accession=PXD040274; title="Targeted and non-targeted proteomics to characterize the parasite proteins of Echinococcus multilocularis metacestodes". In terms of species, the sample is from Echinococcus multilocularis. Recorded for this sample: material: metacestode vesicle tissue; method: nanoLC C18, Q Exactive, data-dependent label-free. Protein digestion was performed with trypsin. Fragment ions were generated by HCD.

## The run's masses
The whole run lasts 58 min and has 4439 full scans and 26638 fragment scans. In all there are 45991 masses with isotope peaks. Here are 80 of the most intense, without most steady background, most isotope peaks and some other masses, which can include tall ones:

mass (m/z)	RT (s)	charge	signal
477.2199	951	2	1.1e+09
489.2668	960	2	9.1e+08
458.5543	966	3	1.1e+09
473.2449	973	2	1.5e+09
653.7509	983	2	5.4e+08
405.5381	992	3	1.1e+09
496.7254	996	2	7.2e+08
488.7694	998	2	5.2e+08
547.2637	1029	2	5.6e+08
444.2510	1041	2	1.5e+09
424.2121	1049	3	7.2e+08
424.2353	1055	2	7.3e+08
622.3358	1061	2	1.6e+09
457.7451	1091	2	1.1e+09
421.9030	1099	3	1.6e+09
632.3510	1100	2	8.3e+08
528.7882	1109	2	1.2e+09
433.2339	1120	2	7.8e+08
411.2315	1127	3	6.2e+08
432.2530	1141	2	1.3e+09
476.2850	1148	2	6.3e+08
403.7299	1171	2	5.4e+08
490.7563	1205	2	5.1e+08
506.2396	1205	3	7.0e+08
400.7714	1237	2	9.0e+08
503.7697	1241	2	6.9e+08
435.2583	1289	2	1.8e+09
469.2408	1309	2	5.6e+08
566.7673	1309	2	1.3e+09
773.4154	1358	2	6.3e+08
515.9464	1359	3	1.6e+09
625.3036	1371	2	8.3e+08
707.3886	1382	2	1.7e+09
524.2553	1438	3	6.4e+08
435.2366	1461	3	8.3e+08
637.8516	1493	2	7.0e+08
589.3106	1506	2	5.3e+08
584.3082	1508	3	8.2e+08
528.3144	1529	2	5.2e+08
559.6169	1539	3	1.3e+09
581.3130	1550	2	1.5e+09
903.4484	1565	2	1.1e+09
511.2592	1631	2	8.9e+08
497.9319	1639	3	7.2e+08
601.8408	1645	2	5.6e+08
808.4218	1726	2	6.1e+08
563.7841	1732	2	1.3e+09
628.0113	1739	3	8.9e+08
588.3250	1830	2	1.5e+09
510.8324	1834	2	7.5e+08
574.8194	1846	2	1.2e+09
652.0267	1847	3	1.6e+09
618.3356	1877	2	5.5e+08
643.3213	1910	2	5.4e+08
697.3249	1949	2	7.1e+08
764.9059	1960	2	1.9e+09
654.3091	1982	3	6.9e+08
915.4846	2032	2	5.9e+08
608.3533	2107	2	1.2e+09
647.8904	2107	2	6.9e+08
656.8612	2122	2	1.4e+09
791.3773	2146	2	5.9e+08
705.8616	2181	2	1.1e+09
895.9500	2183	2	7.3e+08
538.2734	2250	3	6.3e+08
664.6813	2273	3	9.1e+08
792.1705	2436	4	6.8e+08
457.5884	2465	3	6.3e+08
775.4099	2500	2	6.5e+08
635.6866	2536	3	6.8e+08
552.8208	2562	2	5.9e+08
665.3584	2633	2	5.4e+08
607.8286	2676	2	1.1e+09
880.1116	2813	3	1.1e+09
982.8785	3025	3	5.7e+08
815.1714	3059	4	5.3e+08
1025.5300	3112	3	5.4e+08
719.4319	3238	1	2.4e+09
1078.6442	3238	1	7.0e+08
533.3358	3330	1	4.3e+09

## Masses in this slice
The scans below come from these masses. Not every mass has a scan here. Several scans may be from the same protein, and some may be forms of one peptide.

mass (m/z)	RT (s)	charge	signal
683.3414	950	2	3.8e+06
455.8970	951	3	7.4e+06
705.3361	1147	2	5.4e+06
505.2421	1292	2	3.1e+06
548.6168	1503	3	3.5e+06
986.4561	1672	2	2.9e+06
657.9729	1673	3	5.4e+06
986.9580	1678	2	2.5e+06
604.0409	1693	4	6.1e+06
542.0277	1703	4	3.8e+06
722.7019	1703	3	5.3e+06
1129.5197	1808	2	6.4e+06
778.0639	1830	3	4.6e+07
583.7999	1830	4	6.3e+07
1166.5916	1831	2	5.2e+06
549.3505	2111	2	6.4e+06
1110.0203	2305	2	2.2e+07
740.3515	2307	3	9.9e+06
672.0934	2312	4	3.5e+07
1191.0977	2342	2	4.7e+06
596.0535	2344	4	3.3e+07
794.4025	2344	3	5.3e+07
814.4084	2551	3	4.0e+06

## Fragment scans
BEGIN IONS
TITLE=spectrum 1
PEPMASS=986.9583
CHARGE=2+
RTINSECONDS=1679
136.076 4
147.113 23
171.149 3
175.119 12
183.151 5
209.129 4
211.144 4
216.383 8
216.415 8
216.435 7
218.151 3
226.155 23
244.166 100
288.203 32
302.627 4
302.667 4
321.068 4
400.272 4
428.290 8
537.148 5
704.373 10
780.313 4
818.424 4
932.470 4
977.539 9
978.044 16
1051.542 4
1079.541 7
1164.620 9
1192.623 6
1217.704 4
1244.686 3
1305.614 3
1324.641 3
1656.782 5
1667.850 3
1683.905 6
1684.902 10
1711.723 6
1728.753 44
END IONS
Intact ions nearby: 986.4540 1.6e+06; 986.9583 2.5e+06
Marked peaks: y1 147.113 | y2 244.166 | y6 780.313 | b6 704.373 | b7 818.424 | b8 932.470 | b9 1079.541 | b10 1192.623 | b14 1728.753 | b14-NH3 1711.723 | a9 1051.542 | a10 1164.620 | int C[+57.0215]C[+57.0215]TD 537.148 | imm Y 136.076
Rank 1: RLAAYENNFIC[+57.0215]C[+57.0215]TDPK selected as M+1
ID confidence: very likely
Other contenders: none
Source protein: phosphoenolpyruvate carboxykinase (GTP) (I3NX80)

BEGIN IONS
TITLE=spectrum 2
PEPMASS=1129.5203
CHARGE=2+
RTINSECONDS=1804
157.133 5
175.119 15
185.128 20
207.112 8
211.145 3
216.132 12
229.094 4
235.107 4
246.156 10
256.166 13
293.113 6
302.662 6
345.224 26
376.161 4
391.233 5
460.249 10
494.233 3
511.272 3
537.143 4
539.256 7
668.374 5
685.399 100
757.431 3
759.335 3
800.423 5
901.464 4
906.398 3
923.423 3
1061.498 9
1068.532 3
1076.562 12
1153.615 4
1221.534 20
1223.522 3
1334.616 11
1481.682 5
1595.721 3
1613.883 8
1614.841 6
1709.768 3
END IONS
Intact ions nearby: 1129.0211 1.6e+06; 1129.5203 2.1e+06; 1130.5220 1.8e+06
Marked peaks: y1 175.119 | y2 246.156 | y3 345.224 | y4 460.249 | y6 685.399 | y7 800.423 | y8 901.464 | y9 1061.498 | y10 1221.534 | y11 1334.616 | y12 1481.682 | y13 1595.721 | y14 1709.768 | b2 185.128 | b3 256.166 | b8 923.423 | y6-NH3 668.374 | b7-NH3 759.335 | b8-NH3 906.398 | a2 157.133 | int AY-CO 207.112 | int NN 229.094 | int AY 235.107 | int YE 293.113 | int NNF 376.161 | int C[+57.0215]C[+57.0215]TD 537.143
Rank 1: LAAYENNFIC[+57.0215]C[+57.0215]TDPKDVAR selected as M+1
ID confidence: near certain
Other contenders: none
Source protein: phosphoenolpyruvate carboxykinase (GTP) (I3NX80)

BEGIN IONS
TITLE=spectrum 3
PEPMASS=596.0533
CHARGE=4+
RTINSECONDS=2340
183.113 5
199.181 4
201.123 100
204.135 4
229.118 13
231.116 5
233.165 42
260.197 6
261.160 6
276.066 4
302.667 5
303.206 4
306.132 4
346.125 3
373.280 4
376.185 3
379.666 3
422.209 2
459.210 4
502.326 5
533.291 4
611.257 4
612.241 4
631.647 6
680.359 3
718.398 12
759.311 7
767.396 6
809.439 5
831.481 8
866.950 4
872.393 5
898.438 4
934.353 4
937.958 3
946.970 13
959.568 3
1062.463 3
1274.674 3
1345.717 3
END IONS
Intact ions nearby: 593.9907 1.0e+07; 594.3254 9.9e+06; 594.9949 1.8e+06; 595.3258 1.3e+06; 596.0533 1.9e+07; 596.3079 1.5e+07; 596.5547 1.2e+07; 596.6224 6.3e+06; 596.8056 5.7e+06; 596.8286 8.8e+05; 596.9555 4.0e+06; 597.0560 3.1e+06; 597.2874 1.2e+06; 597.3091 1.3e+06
Marked peaks: y2 260.197 | y3 373.280 | y4 502.326 | y6 718.398 | y7 831.481 | y8 959.568 | y11 1274.674 | y12 1345.717 | y15²⁺ 809.439 | y16²⁺ 866.950 | y17²⁺ 946.970 | y17³⁺ 631.647 | b2 229.118 | b3 376.185 | y17-H2O²⁺ 937.958 | a2 201.123 | int IF-CO 233.165 | int IF 261.160 | int C[+57.0215]D 276.066 | int TDE 346.125 | int ITDE 459.210
Rank 1: DIFIC[+57.0215]DGSKAEADKITDELLK
ID confidence: near certain
Other contenders: none
Source protein: phosphoenolpyruvate carboxykinase (GTP) (I3NX80)

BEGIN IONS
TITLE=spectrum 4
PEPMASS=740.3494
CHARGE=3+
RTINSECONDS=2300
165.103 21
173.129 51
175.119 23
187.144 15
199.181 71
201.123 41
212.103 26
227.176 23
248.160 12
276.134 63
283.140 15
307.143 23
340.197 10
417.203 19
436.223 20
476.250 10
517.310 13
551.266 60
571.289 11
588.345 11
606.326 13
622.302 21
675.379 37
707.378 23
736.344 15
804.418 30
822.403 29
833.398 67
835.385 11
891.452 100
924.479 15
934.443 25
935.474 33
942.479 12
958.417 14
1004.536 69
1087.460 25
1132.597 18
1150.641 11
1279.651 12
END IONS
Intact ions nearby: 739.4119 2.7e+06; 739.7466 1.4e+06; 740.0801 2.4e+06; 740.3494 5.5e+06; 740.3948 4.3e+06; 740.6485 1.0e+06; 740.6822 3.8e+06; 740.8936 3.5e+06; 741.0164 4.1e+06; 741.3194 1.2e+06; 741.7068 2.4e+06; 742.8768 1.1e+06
Marked peaks: y2 307.143 | y4 551.266 | y4²⁺ 276.134 | y5 622.302 | y6 736.344 | y7 833.398 | y7²⁺ 417.203 | y8 934.443 | b5 571.289 | b8 958.417 | b9 1087.460 | int PNA 283.140
Rank 1: SPSLWEEEEVVTPNAPFC[+57.0215]K
ID confidence: near certain
Other contenders: none
Source protein: phosphoenolpyruvate carboxykinase (GTP) (I3NX80)

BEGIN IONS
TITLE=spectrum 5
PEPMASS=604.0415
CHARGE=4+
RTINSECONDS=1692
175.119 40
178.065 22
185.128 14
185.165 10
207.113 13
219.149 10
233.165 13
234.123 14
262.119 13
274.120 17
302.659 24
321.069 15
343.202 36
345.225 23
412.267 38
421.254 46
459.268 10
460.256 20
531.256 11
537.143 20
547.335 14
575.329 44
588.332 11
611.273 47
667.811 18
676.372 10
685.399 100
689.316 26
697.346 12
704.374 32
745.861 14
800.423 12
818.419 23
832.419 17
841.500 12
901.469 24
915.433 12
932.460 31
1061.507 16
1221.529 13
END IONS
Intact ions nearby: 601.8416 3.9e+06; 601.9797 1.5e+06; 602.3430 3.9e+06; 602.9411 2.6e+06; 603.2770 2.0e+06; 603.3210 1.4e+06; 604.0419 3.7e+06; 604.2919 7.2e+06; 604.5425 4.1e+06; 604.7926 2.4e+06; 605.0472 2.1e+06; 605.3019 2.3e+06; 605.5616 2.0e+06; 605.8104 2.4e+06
Marked peaks: y1 175.119 | y3 345.225 | y4 460.256 | y6 685.399 | y6²⁺ 343.202 | y7 800.423 | y8 901.469 | y9 1061.507 | y9²⁺ 531.256 | y10 1221.529 | y10²⁺ 611.273 | y11²⁺ 667.811 | b4 412.267 | b5 575.329 | b6 704.374 | b7 818.419 | b8 932.460 | b8-NH3 915.433 | a5 547.335 | int LA 185.128 | int NF-CO 234.123 | int NF 262.119 | int IC[+57.0215] 274.120 | int C[+57.0215]C[+57.0215] 321.069 | int C[+57.0215]C[+57.0215]TD 537.143
Rank 1: RLAAYENNFIC[+57.0215]C[+57.0215]TDPKDVAR
ID confidence: near certain
Other contenders: none
Source protein: phosphoenolpyruvate carboxykinase (GTP) (I3NX80)

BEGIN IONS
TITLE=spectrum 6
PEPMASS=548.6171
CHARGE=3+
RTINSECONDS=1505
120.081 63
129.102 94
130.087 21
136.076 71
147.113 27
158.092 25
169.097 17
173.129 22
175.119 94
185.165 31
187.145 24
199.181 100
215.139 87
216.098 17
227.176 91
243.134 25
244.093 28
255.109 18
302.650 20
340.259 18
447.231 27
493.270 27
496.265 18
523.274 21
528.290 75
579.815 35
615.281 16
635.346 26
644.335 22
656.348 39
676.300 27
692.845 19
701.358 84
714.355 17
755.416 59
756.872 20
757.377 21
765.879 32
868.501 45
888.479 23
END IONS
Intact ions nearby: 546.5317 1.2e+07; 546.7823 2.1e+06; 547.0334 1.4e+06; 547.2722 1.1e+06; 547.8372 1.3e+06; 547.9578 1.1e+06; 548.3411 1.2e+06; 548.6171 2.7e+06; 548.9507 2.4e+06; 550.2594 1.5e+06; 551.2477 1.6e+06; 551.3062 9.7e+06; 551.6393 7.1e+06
Marked peaks: y1 175.119 | y9²⁺ 523.274 | y10²⁺ 579.815 | y11²⁺ 644.335 | y12²⁺ 701.358 | y13²⁺ 765.879 | b2 243.134 | y1-NH3 158.092 | y5-NH3 615.281 | y6-NH3 714.355 | y12-NH3²⁺ 692.845 | y13-H2O²⁺ 756.872 | a2 215.139 | y13-H2O²⁺ isotope 757.377
Rank 1: LENELNTVVGERDR
ID confidence: very likely
Other contenders: none
Source protein: CAP GLY domain containing linker protein 1 (EmuJ_000804700, A0A068YE46)

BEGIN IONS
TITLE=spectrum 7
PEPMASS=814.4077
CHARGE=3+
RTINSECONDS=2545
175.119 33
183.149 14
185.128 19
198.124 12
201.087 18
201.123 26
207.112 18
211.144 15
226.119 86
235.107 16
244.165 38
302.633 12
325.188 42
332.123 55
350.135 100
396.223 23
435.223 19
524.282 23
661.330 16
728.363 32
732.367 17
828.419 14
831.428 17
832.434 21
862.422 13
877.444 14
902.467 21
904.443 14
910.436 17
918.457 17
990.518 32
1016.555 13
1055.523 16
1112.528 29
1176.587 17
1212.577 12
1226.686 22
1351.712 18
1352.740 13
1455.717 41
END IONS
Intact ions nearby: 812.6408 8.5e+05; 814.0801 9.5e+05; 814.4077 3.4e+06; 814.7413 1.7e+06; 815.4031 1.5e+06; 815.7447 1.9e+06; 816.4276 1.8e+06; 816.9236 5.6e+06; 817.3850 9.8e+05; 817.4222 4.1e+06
Marked peaks: y2 244.165 | y6 661.330 | y7 732.367 | y8 918.457 | y10 1112.528 | y13 1455.717 | y13²⁺ 728.363 | y16²⁺ 877.444 | b2 235.107 | b3 350.135 | b3-H2O 332.123 | a2 207.112 | int LP-CO 183.149 | int PQ-CO 198.124 | int LP 211.144 | int PQ 226.119 | int PQV 325.188 | int PQVA 396.223 | int PQVAQ 524.282
Rank 1: FSDLPQVAQPFVGHWANVCTPK
ID confidence: very likely
Other contenders: none
Source protein: a variant or close relative of phosphoenolpyruvate carboxykinase (GTP) (I3NX80)

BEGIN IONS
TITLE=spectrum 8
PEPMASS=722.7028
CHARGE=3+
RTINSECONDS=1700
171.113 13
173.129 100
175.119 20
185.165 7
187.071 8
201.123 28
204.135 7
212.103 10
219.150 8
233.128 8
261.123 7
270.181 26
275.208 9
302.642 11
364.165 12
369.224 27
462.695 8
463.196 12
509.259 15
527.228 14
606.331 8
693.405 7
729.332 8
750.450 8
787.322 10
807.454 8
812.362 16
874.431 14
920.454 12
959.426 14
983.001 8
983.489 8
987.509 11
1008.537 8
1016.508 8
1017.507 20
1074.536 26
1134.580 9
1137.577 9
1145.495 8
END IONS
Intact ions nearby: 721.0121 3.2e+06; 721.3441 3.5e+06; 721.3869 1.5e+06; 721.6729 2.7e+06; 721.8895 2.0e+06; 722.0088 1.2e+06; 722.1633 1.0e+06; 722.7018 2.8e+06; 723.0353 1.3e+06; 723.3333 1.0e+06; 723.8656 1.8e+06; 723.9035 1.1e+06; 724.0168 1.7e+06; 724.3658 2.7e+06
Marked peaks: y2 275.208 | y6 750.450 | y8 1008.537 | y9 1137.577 | b2 201.123 | a2 173.129
Rank 1: SLTSQHFQVEEEYQALKK selected as M+1
ID confidence: very likely
Other contenders: none
Source protein: CAP GLY domain containing linker protein 1 (EmuJ_000804700, A0A068YE46)

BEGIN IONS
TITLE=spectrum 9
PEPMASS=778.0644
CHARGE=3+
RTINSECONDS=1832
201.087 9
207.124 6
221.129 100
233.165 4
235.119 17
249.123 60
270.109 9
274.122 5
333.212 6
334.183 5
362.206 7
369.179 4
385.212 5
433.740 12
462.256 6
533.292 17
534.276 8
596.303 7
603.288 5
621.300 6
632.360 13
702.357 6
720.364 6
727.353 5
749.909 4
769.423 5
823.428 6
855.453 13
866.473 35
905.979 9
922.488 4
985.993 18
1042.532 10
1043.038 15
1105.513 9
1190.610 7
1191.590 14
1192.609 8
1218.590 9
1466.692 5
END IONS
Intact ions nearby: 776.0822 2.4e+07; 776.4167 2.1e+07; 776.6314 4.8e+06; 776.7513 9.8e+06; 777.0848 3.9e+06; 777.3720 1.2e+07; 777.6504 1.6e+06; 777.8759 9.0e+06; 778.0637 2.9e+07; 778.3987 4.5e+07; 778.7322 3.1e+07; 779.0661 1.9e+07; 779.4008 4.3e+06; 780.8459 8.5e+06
Marked peaks: y3 333.212 | y4 462.256 | y5 533.292 | y6 632.360 | y7 769.423 | y7²⁺ 385.212 | y8 866.473 | y8²⁺ 433.740 | y15²⁺ 855.453 | y16²⁺ 905.979 | y17²⁺ 985.993 | y18²⁺ 1042.532 | b2 249.123 | b3 362.206 | a2 221.129 | int AE 201.087 | int PH-CO 207.124 | int PH 235.119 | int IC[+57.0215] 274.122 | int PHVAES 621.300 | y18²⁺ isotope 1043.038
Rank 1: TFIC[+57.0215]TPDRFQTVPHVAESVK
ID confidence: near certain
Other contenders: none
Source protein: phosphoenolpyruvate carboxykinase (GTP) (I3NX80)

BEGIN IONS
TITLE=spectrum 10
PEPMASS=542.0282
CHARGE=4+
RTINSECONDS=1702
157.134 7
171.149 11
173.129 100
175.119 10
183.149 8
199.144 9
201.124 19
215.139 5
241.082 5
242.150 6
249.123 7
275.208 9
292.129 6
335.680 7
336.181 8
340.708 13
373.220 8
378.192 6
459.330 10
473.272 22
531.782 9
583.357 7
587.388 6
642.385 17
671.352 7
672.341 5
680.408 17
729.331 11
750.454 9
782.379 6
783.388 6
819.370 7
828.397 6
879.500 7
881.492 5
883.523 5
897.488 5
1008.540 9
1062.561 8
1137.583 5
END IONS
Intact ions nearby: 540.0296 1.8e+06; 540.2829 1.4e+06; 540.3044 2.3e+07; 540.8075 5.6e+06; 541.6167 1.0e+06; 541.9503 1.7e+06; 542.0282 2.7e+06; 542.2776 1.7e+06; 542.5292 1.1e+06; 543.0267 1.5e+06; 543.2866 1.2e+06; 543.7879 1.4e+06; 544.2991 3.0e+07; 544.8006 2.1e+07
Marked peaks: y2 275.208 | y4 459.330 | y5 587.388 | y6 750.454 | y7 879.500 | y8 1008.540 | y9 1137.583 | b2 201.124 | b7-H2O 783.388 | a2 173.129 | int LT 215.139 | int YQ 292.129
Rank 1: SLTSQHFQVEEEYQALKK
ID confidence: very likely
Other contenders: none
Source protein: CAP GLY domain containing linker protein 1 (EmuJ_000804700, A0A068YE46)

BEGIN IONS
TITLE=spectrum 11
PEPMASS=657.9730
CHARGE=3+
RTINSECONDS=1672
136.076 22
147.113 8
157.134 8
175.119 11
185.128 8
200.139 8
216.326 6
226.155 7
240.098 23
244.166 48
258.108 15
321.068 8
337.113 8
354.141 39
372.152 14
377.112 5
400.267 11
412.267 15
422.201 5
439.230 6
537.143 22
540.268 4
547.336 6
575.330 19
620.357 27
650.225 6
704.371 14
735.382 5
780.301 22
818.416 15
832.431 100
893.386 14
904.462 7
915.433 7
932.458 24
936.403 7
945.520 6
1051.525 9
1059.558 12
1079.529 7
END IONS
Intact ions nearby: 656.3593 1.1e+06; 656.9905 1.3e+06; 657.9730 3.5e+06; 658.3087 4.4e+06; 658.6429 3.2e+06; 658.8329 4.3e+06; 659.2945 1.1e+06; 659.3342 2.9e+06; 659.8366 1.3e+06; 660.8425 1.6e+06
Relative to scan 5, the neutral mass is about 441.24 Da lighter. Shared peaks include that scan's b4, b5, b6, b7 and b8. Shifted by that mass: that scan's y6 to 244.166 (y2 here), y10 to 780.301 (y6 here).
Marked peaks: y1 147.113 | y2 244.166 | y6 780.301 | y7 893.386 | b4 412.267 | b5 575.330 | b6 704.371 | b7 818.416 | b8 932.458 | b9 1079.529 | b9²⁺ 540.268 | y2-H2O 226.155 | b8-NH3 915.433 | a5 547.336 | a8 904.462 | a9 1051.525 | int C[+57.0215]TD 377.112 | int C[+57.0215]C[+57.0215]TD 537.143 | imm Y 136.076
Rank 1: RLAAYENNFIC[+57.0215]C[+57.0215]TDPK
ID confidence: near certain
Other contenders: none
Source protein: phosphoenolpyruvate carboxykinase (GTP) (I3NX80)
Likely also present: EQNIPDAFVQR/2 at m/z 658.83, with y1 175.119 | b2 258.108 | b3 372.152 | y6 735.382 | y7 832.431 | y8 945.520 | y9 1059.558

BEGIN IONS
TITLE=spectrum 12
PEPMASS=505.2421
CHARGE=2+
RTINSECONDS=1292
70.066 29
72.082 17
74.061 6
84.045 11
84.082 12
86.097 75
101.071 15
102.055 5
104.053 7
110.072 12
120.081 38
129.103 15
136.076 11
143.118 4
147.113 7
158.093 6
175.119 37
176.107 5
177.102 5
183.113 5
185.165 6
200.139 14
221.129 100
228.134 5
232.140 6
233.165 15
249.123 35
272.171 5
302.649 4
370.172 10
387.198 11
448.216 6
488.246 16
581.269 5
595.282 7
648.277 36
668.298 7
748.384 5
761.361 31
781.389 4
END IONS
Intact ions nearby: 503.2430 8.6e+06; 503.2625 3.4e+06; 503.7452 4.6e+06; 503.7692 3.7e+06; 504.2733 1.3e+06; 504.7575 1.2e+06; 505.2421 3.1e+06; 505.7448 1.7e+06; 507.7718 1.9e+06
Marked peaks: y1 175.119 | y3 387.198 | y4 488.246 | y5 648.277 | y6 761.361 | b2 249.123 | y1-NH3 158.093 | y3-NH3 370.172 | a1 74.061 | a2 221.129 | imm P 70.066 | imm L/I 86.097 | imm F 120.081
Rank 1: TFIC[+57.0215]TPDR
ID confidence: near certain
Other contenders: none
Source protein: phosphoenolpyruvate carboxykinase (GTP) (I3NX80)

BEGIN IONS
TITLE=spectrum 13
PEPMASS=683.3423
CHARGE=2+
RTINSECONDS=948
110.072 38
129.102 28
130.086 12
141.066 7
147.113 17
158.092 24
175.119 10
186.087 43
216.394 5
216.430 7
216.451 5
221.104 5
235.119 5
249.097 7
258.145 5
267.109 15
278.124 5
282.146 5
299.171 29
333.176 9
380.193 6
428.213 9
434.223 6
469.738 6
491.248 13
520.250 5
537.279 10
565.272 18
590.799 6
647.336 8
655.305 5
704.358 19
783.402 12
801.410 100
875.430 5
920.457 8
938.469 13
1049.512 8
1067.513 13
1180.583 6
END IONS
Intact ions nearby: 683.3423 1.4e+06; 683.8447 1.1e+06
Marked peaks: y1 147.113 | y3 333.176 | y4 434.223 | y5 491.248 | y7 647.336 | y8 704.358 | y9 801.410 | y10 938.469 | y10²⁺ 469.738 | y11 1067.513 | y12 1180.583 | y12²⁺ 590.799 | b2 186.087 | b3 299.171 | b4 428.213 | b5 565.272 | b9 875.430 | y1-H2O 129.102 | y1-NH3 130.086 | y2-H2O 258.145 | y9-H2O 783.402 | y10-H2O 920.457 | y11-H2O 1049.512 | b3-NH3 282.146 | a2 158.092 | a5 537.279 | int HP 235.119 | int EH-H2O 249.097 | int EH 267.109 | int IEH 380.193 | imm H 110.072
Rank 1: NAIEHPGGVGTGEK
ID confidence: near certain
Other contenders: none
Source protein: CAP GLY domain containing linker protein 1 (EmuJ_000804700, A0A068YE46)

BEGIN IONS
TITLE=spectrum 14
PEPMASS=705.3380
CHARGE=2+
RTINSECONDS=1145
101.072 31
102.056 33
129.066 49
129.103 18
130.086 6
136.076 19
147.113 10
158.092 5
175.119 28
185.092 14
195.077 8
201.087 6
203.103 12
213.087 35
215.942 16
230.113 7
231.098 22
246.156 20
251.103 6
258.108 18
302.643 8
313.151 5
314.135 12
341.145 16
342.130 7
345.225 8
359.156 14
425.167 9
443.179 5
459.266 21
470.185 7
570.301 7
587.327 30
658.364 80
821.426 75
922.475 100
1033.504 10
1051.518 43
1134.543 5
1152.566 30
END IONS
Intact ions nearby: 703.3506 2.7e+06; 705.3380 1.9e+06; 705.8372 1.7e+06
Marked peaks: y1 175.119 | y2 246.156 | y3 345.225 | y4 459.266 | y5 587.327 | y6 658.364 | y7 821.426 | y8 922.475 | y9 1051.518 | y10 1152.566 | b2 129.066 | b3 258.108 | b4 359.156 | y1-NH3 158.092 | y5-NH3 570.301 | y9-H2O 1033.504 | b4-H2O 341.145 | b5-H2O 470.185 | a2 101.072 | a3 230.113 | int AE 201.087 | int ET-CO 203.103 | int ET-H2O 213.087 | int ET 231.098 | imm E 102.056 | imm Y 136.076
Rank 1: GAETETYAQNVAR
ID confidence: near certain
Other contenders: none
Source protein: CAP GLY domain containing linker protein 1 (EmuJ_000804700, A0A068YE46)

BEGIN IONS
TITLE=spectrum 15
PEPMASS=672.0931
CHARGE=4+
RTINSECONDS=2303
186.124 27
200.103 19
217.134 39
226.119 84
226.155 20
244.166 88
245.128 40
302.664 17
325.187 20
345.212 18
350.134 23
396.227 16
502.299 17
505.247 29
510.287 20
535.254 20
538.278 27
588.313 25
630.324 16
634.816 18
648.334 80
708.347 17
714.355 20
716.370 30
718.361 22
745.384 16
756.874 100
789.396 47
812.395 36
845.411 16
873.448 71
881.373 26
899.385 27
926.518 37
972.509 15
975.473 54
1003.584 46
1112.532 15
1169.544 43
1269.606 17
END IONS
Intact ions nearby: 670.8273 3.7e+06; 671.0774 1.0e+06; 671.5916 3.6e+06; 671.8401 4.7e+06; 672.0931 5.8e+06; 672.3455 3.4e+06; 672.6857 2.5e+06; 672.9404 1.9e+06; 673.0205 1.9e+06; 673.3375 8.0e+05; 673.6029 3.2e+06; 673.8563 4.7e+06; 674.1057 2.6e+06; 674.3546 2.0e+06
Marked peaks: y2 244.166 | y3 345.212 | y4 505.247 | y5²⁺ 302.664 | y6 718.361 | y7 789.396 | y8 975.473 | y9 1112.532 | y10 1169.544 | y11²⁺ 634.816 | y12²⁺ 708.347 | y13²⁺ 756.874 | b2 186.124 | b5 535.254 | b6 648.334 | b7 745.384 | b8 873.448 | b9 972.509 | y2-H2O 226.155 | y14-NH3²⁺ 812.395 | b6-H2O 630.324 | int AQ 200.103 | int PF-CO 217.134 | int PQ 226.119 | int PF 245.128 | int PQV 325.187 | int FSD 350.134 | int PQVA 396.227 | int PFVGH 538.278
Rank 1: GKFSDLPQVAQPFVGHWANVC[+57.0215]TPK selected as M+2
ID confidence: near certain
Other contenders: none
Source protein: a variant or close relative of phosphoenolpyruvate carboxykinase (GTP) (I3NX80)

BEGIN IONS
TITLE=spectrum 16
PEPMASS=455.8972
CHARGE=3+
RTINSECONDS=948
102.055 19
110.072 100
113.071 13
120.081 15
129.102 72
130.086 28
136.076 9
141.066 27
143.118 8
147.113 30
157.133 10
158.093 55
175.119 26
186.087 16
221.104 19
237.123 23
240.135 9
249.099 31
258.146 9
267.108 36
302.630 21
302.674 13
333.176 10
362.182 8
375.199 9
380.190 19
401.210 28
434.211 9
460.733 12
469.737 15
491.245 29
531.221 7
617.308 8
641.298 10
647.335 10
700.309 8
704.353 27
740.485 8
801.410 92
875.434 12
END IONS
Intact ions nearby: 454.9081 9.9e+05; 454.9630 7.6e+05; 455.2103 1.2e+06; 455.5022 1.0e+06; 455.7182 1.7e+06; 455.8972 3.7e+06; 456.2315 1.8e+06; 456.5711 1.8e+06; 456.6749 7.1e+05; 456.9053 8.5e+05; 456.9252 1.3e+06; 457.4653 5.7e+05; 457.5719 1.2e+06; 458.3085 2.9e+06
The same neutral mass as scan 13, in a different charge state and at about the same time. The peaks in common include that scan's b9, y1, y3, y5, y7, y8, y9 and y10²⁺.
Marked peaks: y1 147.113 | y3 333.176 | y5 491.245 | y7 647.335 | y8 704.353 | y9 801.410 | y9²⁺ 401.210 | y10²⁺ 469.737 | b2 186.087 | b9 875.434 | y1-H2O 129.102 | y1-NH3 130.086 | y2-H2O 258.146 | y5-H2O²⁺ 237.123 | y10-H2O²⁺ 460.733 | y13-H2O²⁺ 617.308 | a2 158.093 | int EH-H2O 249.099 | int EH 267.108 | int IEH-H2O 362.182 | int IEH 380.190 | imm E 102.055 | imm H 110.072
Rank 1: NAIEHPGGVGTGEK
ID confidence: near certain
Other contenders: none
Source protein: CAP GLY domain containing linker protein 1 (EmuJ_000804700, A0A068YE46)

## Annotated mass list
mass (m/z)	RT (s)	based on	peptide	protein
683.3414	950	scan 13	NAIEHPGGVGTGEK	CAP GLY domain containing linker protein 1 (A0A068YE46)
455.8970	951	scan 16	NAIEHPGGVGTGEK	CAP GLY domain containing linker protein 1 (A0A068YE46)
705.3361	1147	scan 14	GAETETYAQNVAR	CAP GLY domain containing linker protein 1 (A0A068YE46)
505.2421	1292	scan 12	TFIC[+57.0215]TPDR	phosphoenolpyruvate carboxykinase (GTP) (I3NX80)
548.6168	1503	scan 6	LENELNTVVGERDR	CAP GLY domain containing linker protein 1 (A0A068YE46)
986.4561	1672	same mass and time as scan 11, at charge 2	RLAAYENNFIC[+57.0215]C[+57.0215]TDPK	phosphoenolpyruvate carboxykinase (GTP) (I3NX80)
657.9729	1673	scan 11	RLAAYENNFIC[+57.0215]C[+57.0215]TDPK	phosphoenolpyruvate carboxykinase (GTP) (I3NX80)
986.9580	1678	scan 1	RLAAYENNFIC[+57.0215]C[+57.0215]TDPK selected as M+1	phosphoenolpyruvate carboxykinase (GTP) (I3NX80)
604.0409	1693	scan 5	RLAAYENNFIC[+57.0215]C[+57.0215]TDPKDVAR	phosphoenolpyruvate carboxykinase (GTP) (I3NX80)
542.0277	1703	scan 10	SLTSQHFQVEEEYQALKK	CAP GLY domain containing linker protein 1 (A0A068YE46)
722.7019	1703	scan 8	SLTSQHFQVEEEYQALKK selected as M+1	CAP GLY domain containing linker protein 1 (A0A068YE46)
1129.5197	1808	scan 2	LAAYENNFIC[+57.0215]C[+57.0215]TDPKDVAR selected as M+1	phosphoenolpyruvate carboxykinase (GTP) (I3NX80)
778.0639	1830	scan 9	TFIC[+57.0215]TPDRFQTVPHVAESVK	phosphoenolpyruvate carboxykinase (GTP) (I3NX80)
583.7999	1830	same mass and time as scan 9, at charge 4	TFIC[+57.0215]TPDRFQTVPHVAESVK	phosphoenolpyruvate carboxykinase (GTP) (I3NX80)
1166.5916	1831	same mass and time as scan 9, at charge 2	TFIC[+57.0215]TPDRFQTVPHVAESVK	phosphoenolpyruvate carboxykinase (GTP) (I3NX80)
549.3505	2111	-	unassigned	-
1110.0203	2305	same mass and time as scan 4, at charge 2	SPSLWEEEEVVTPNAPFC[+57.0215]K	phosphoenolpyruvate carboxykinase (GTP) (I3NX80)
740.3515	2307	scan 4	SPSLWEEEEVVTPNAPFC[+57.0215]K	phosphoenolpyruvate carboxykinase (GTP) (I3NX80)
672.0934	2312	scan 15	GKFSDLPQVAQPFVGHWANVC[+57.0215]TPK selected as M+2	a variant or close relative of phosphoenolpyruvate carboxykinase (GTP) (I3NX80)
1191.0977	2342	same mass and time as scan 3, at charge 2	DIFIC[+57.0215]DGSKAEADKITDELLK	phosphoenolpyruvate carboxykinase (GTP) (I3NX80)
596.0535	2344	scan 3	DIFIC[+57.0215]DGSKAEADKITDELLK	phosphoenolpyruvate carboxykinase (GTP) (I3NX80)
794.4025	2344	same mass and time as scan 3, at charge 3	DIFIC[+57.0215]DGSKAEADKITDELLK	phosphoenolpyruvate carboxykinase (GTP) (I3NX80)
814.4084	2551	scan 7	FSDLPQVAQPFVGHWANVCTPK	a variant or close relative of phosphoenolpyruvate carboxykinase (GTP) (I3NX80)

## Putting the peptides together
- Scans 1, 2, 3, 4, 5, 7, 9, 11, 12 and 15: 9 peptides of phosphoenolpyruvate carboxykinase (GTP) (I3NX80) or of its close relatives.
- Scans 6, 8, 10, 13, 14 and 16: 4 peptides of CAP GLY domain containing linker protein 1 (EmuJ_000804700, A0A068YE46). These scans cover residues 67-93, 142-159 and 320-333 of its 415 residues.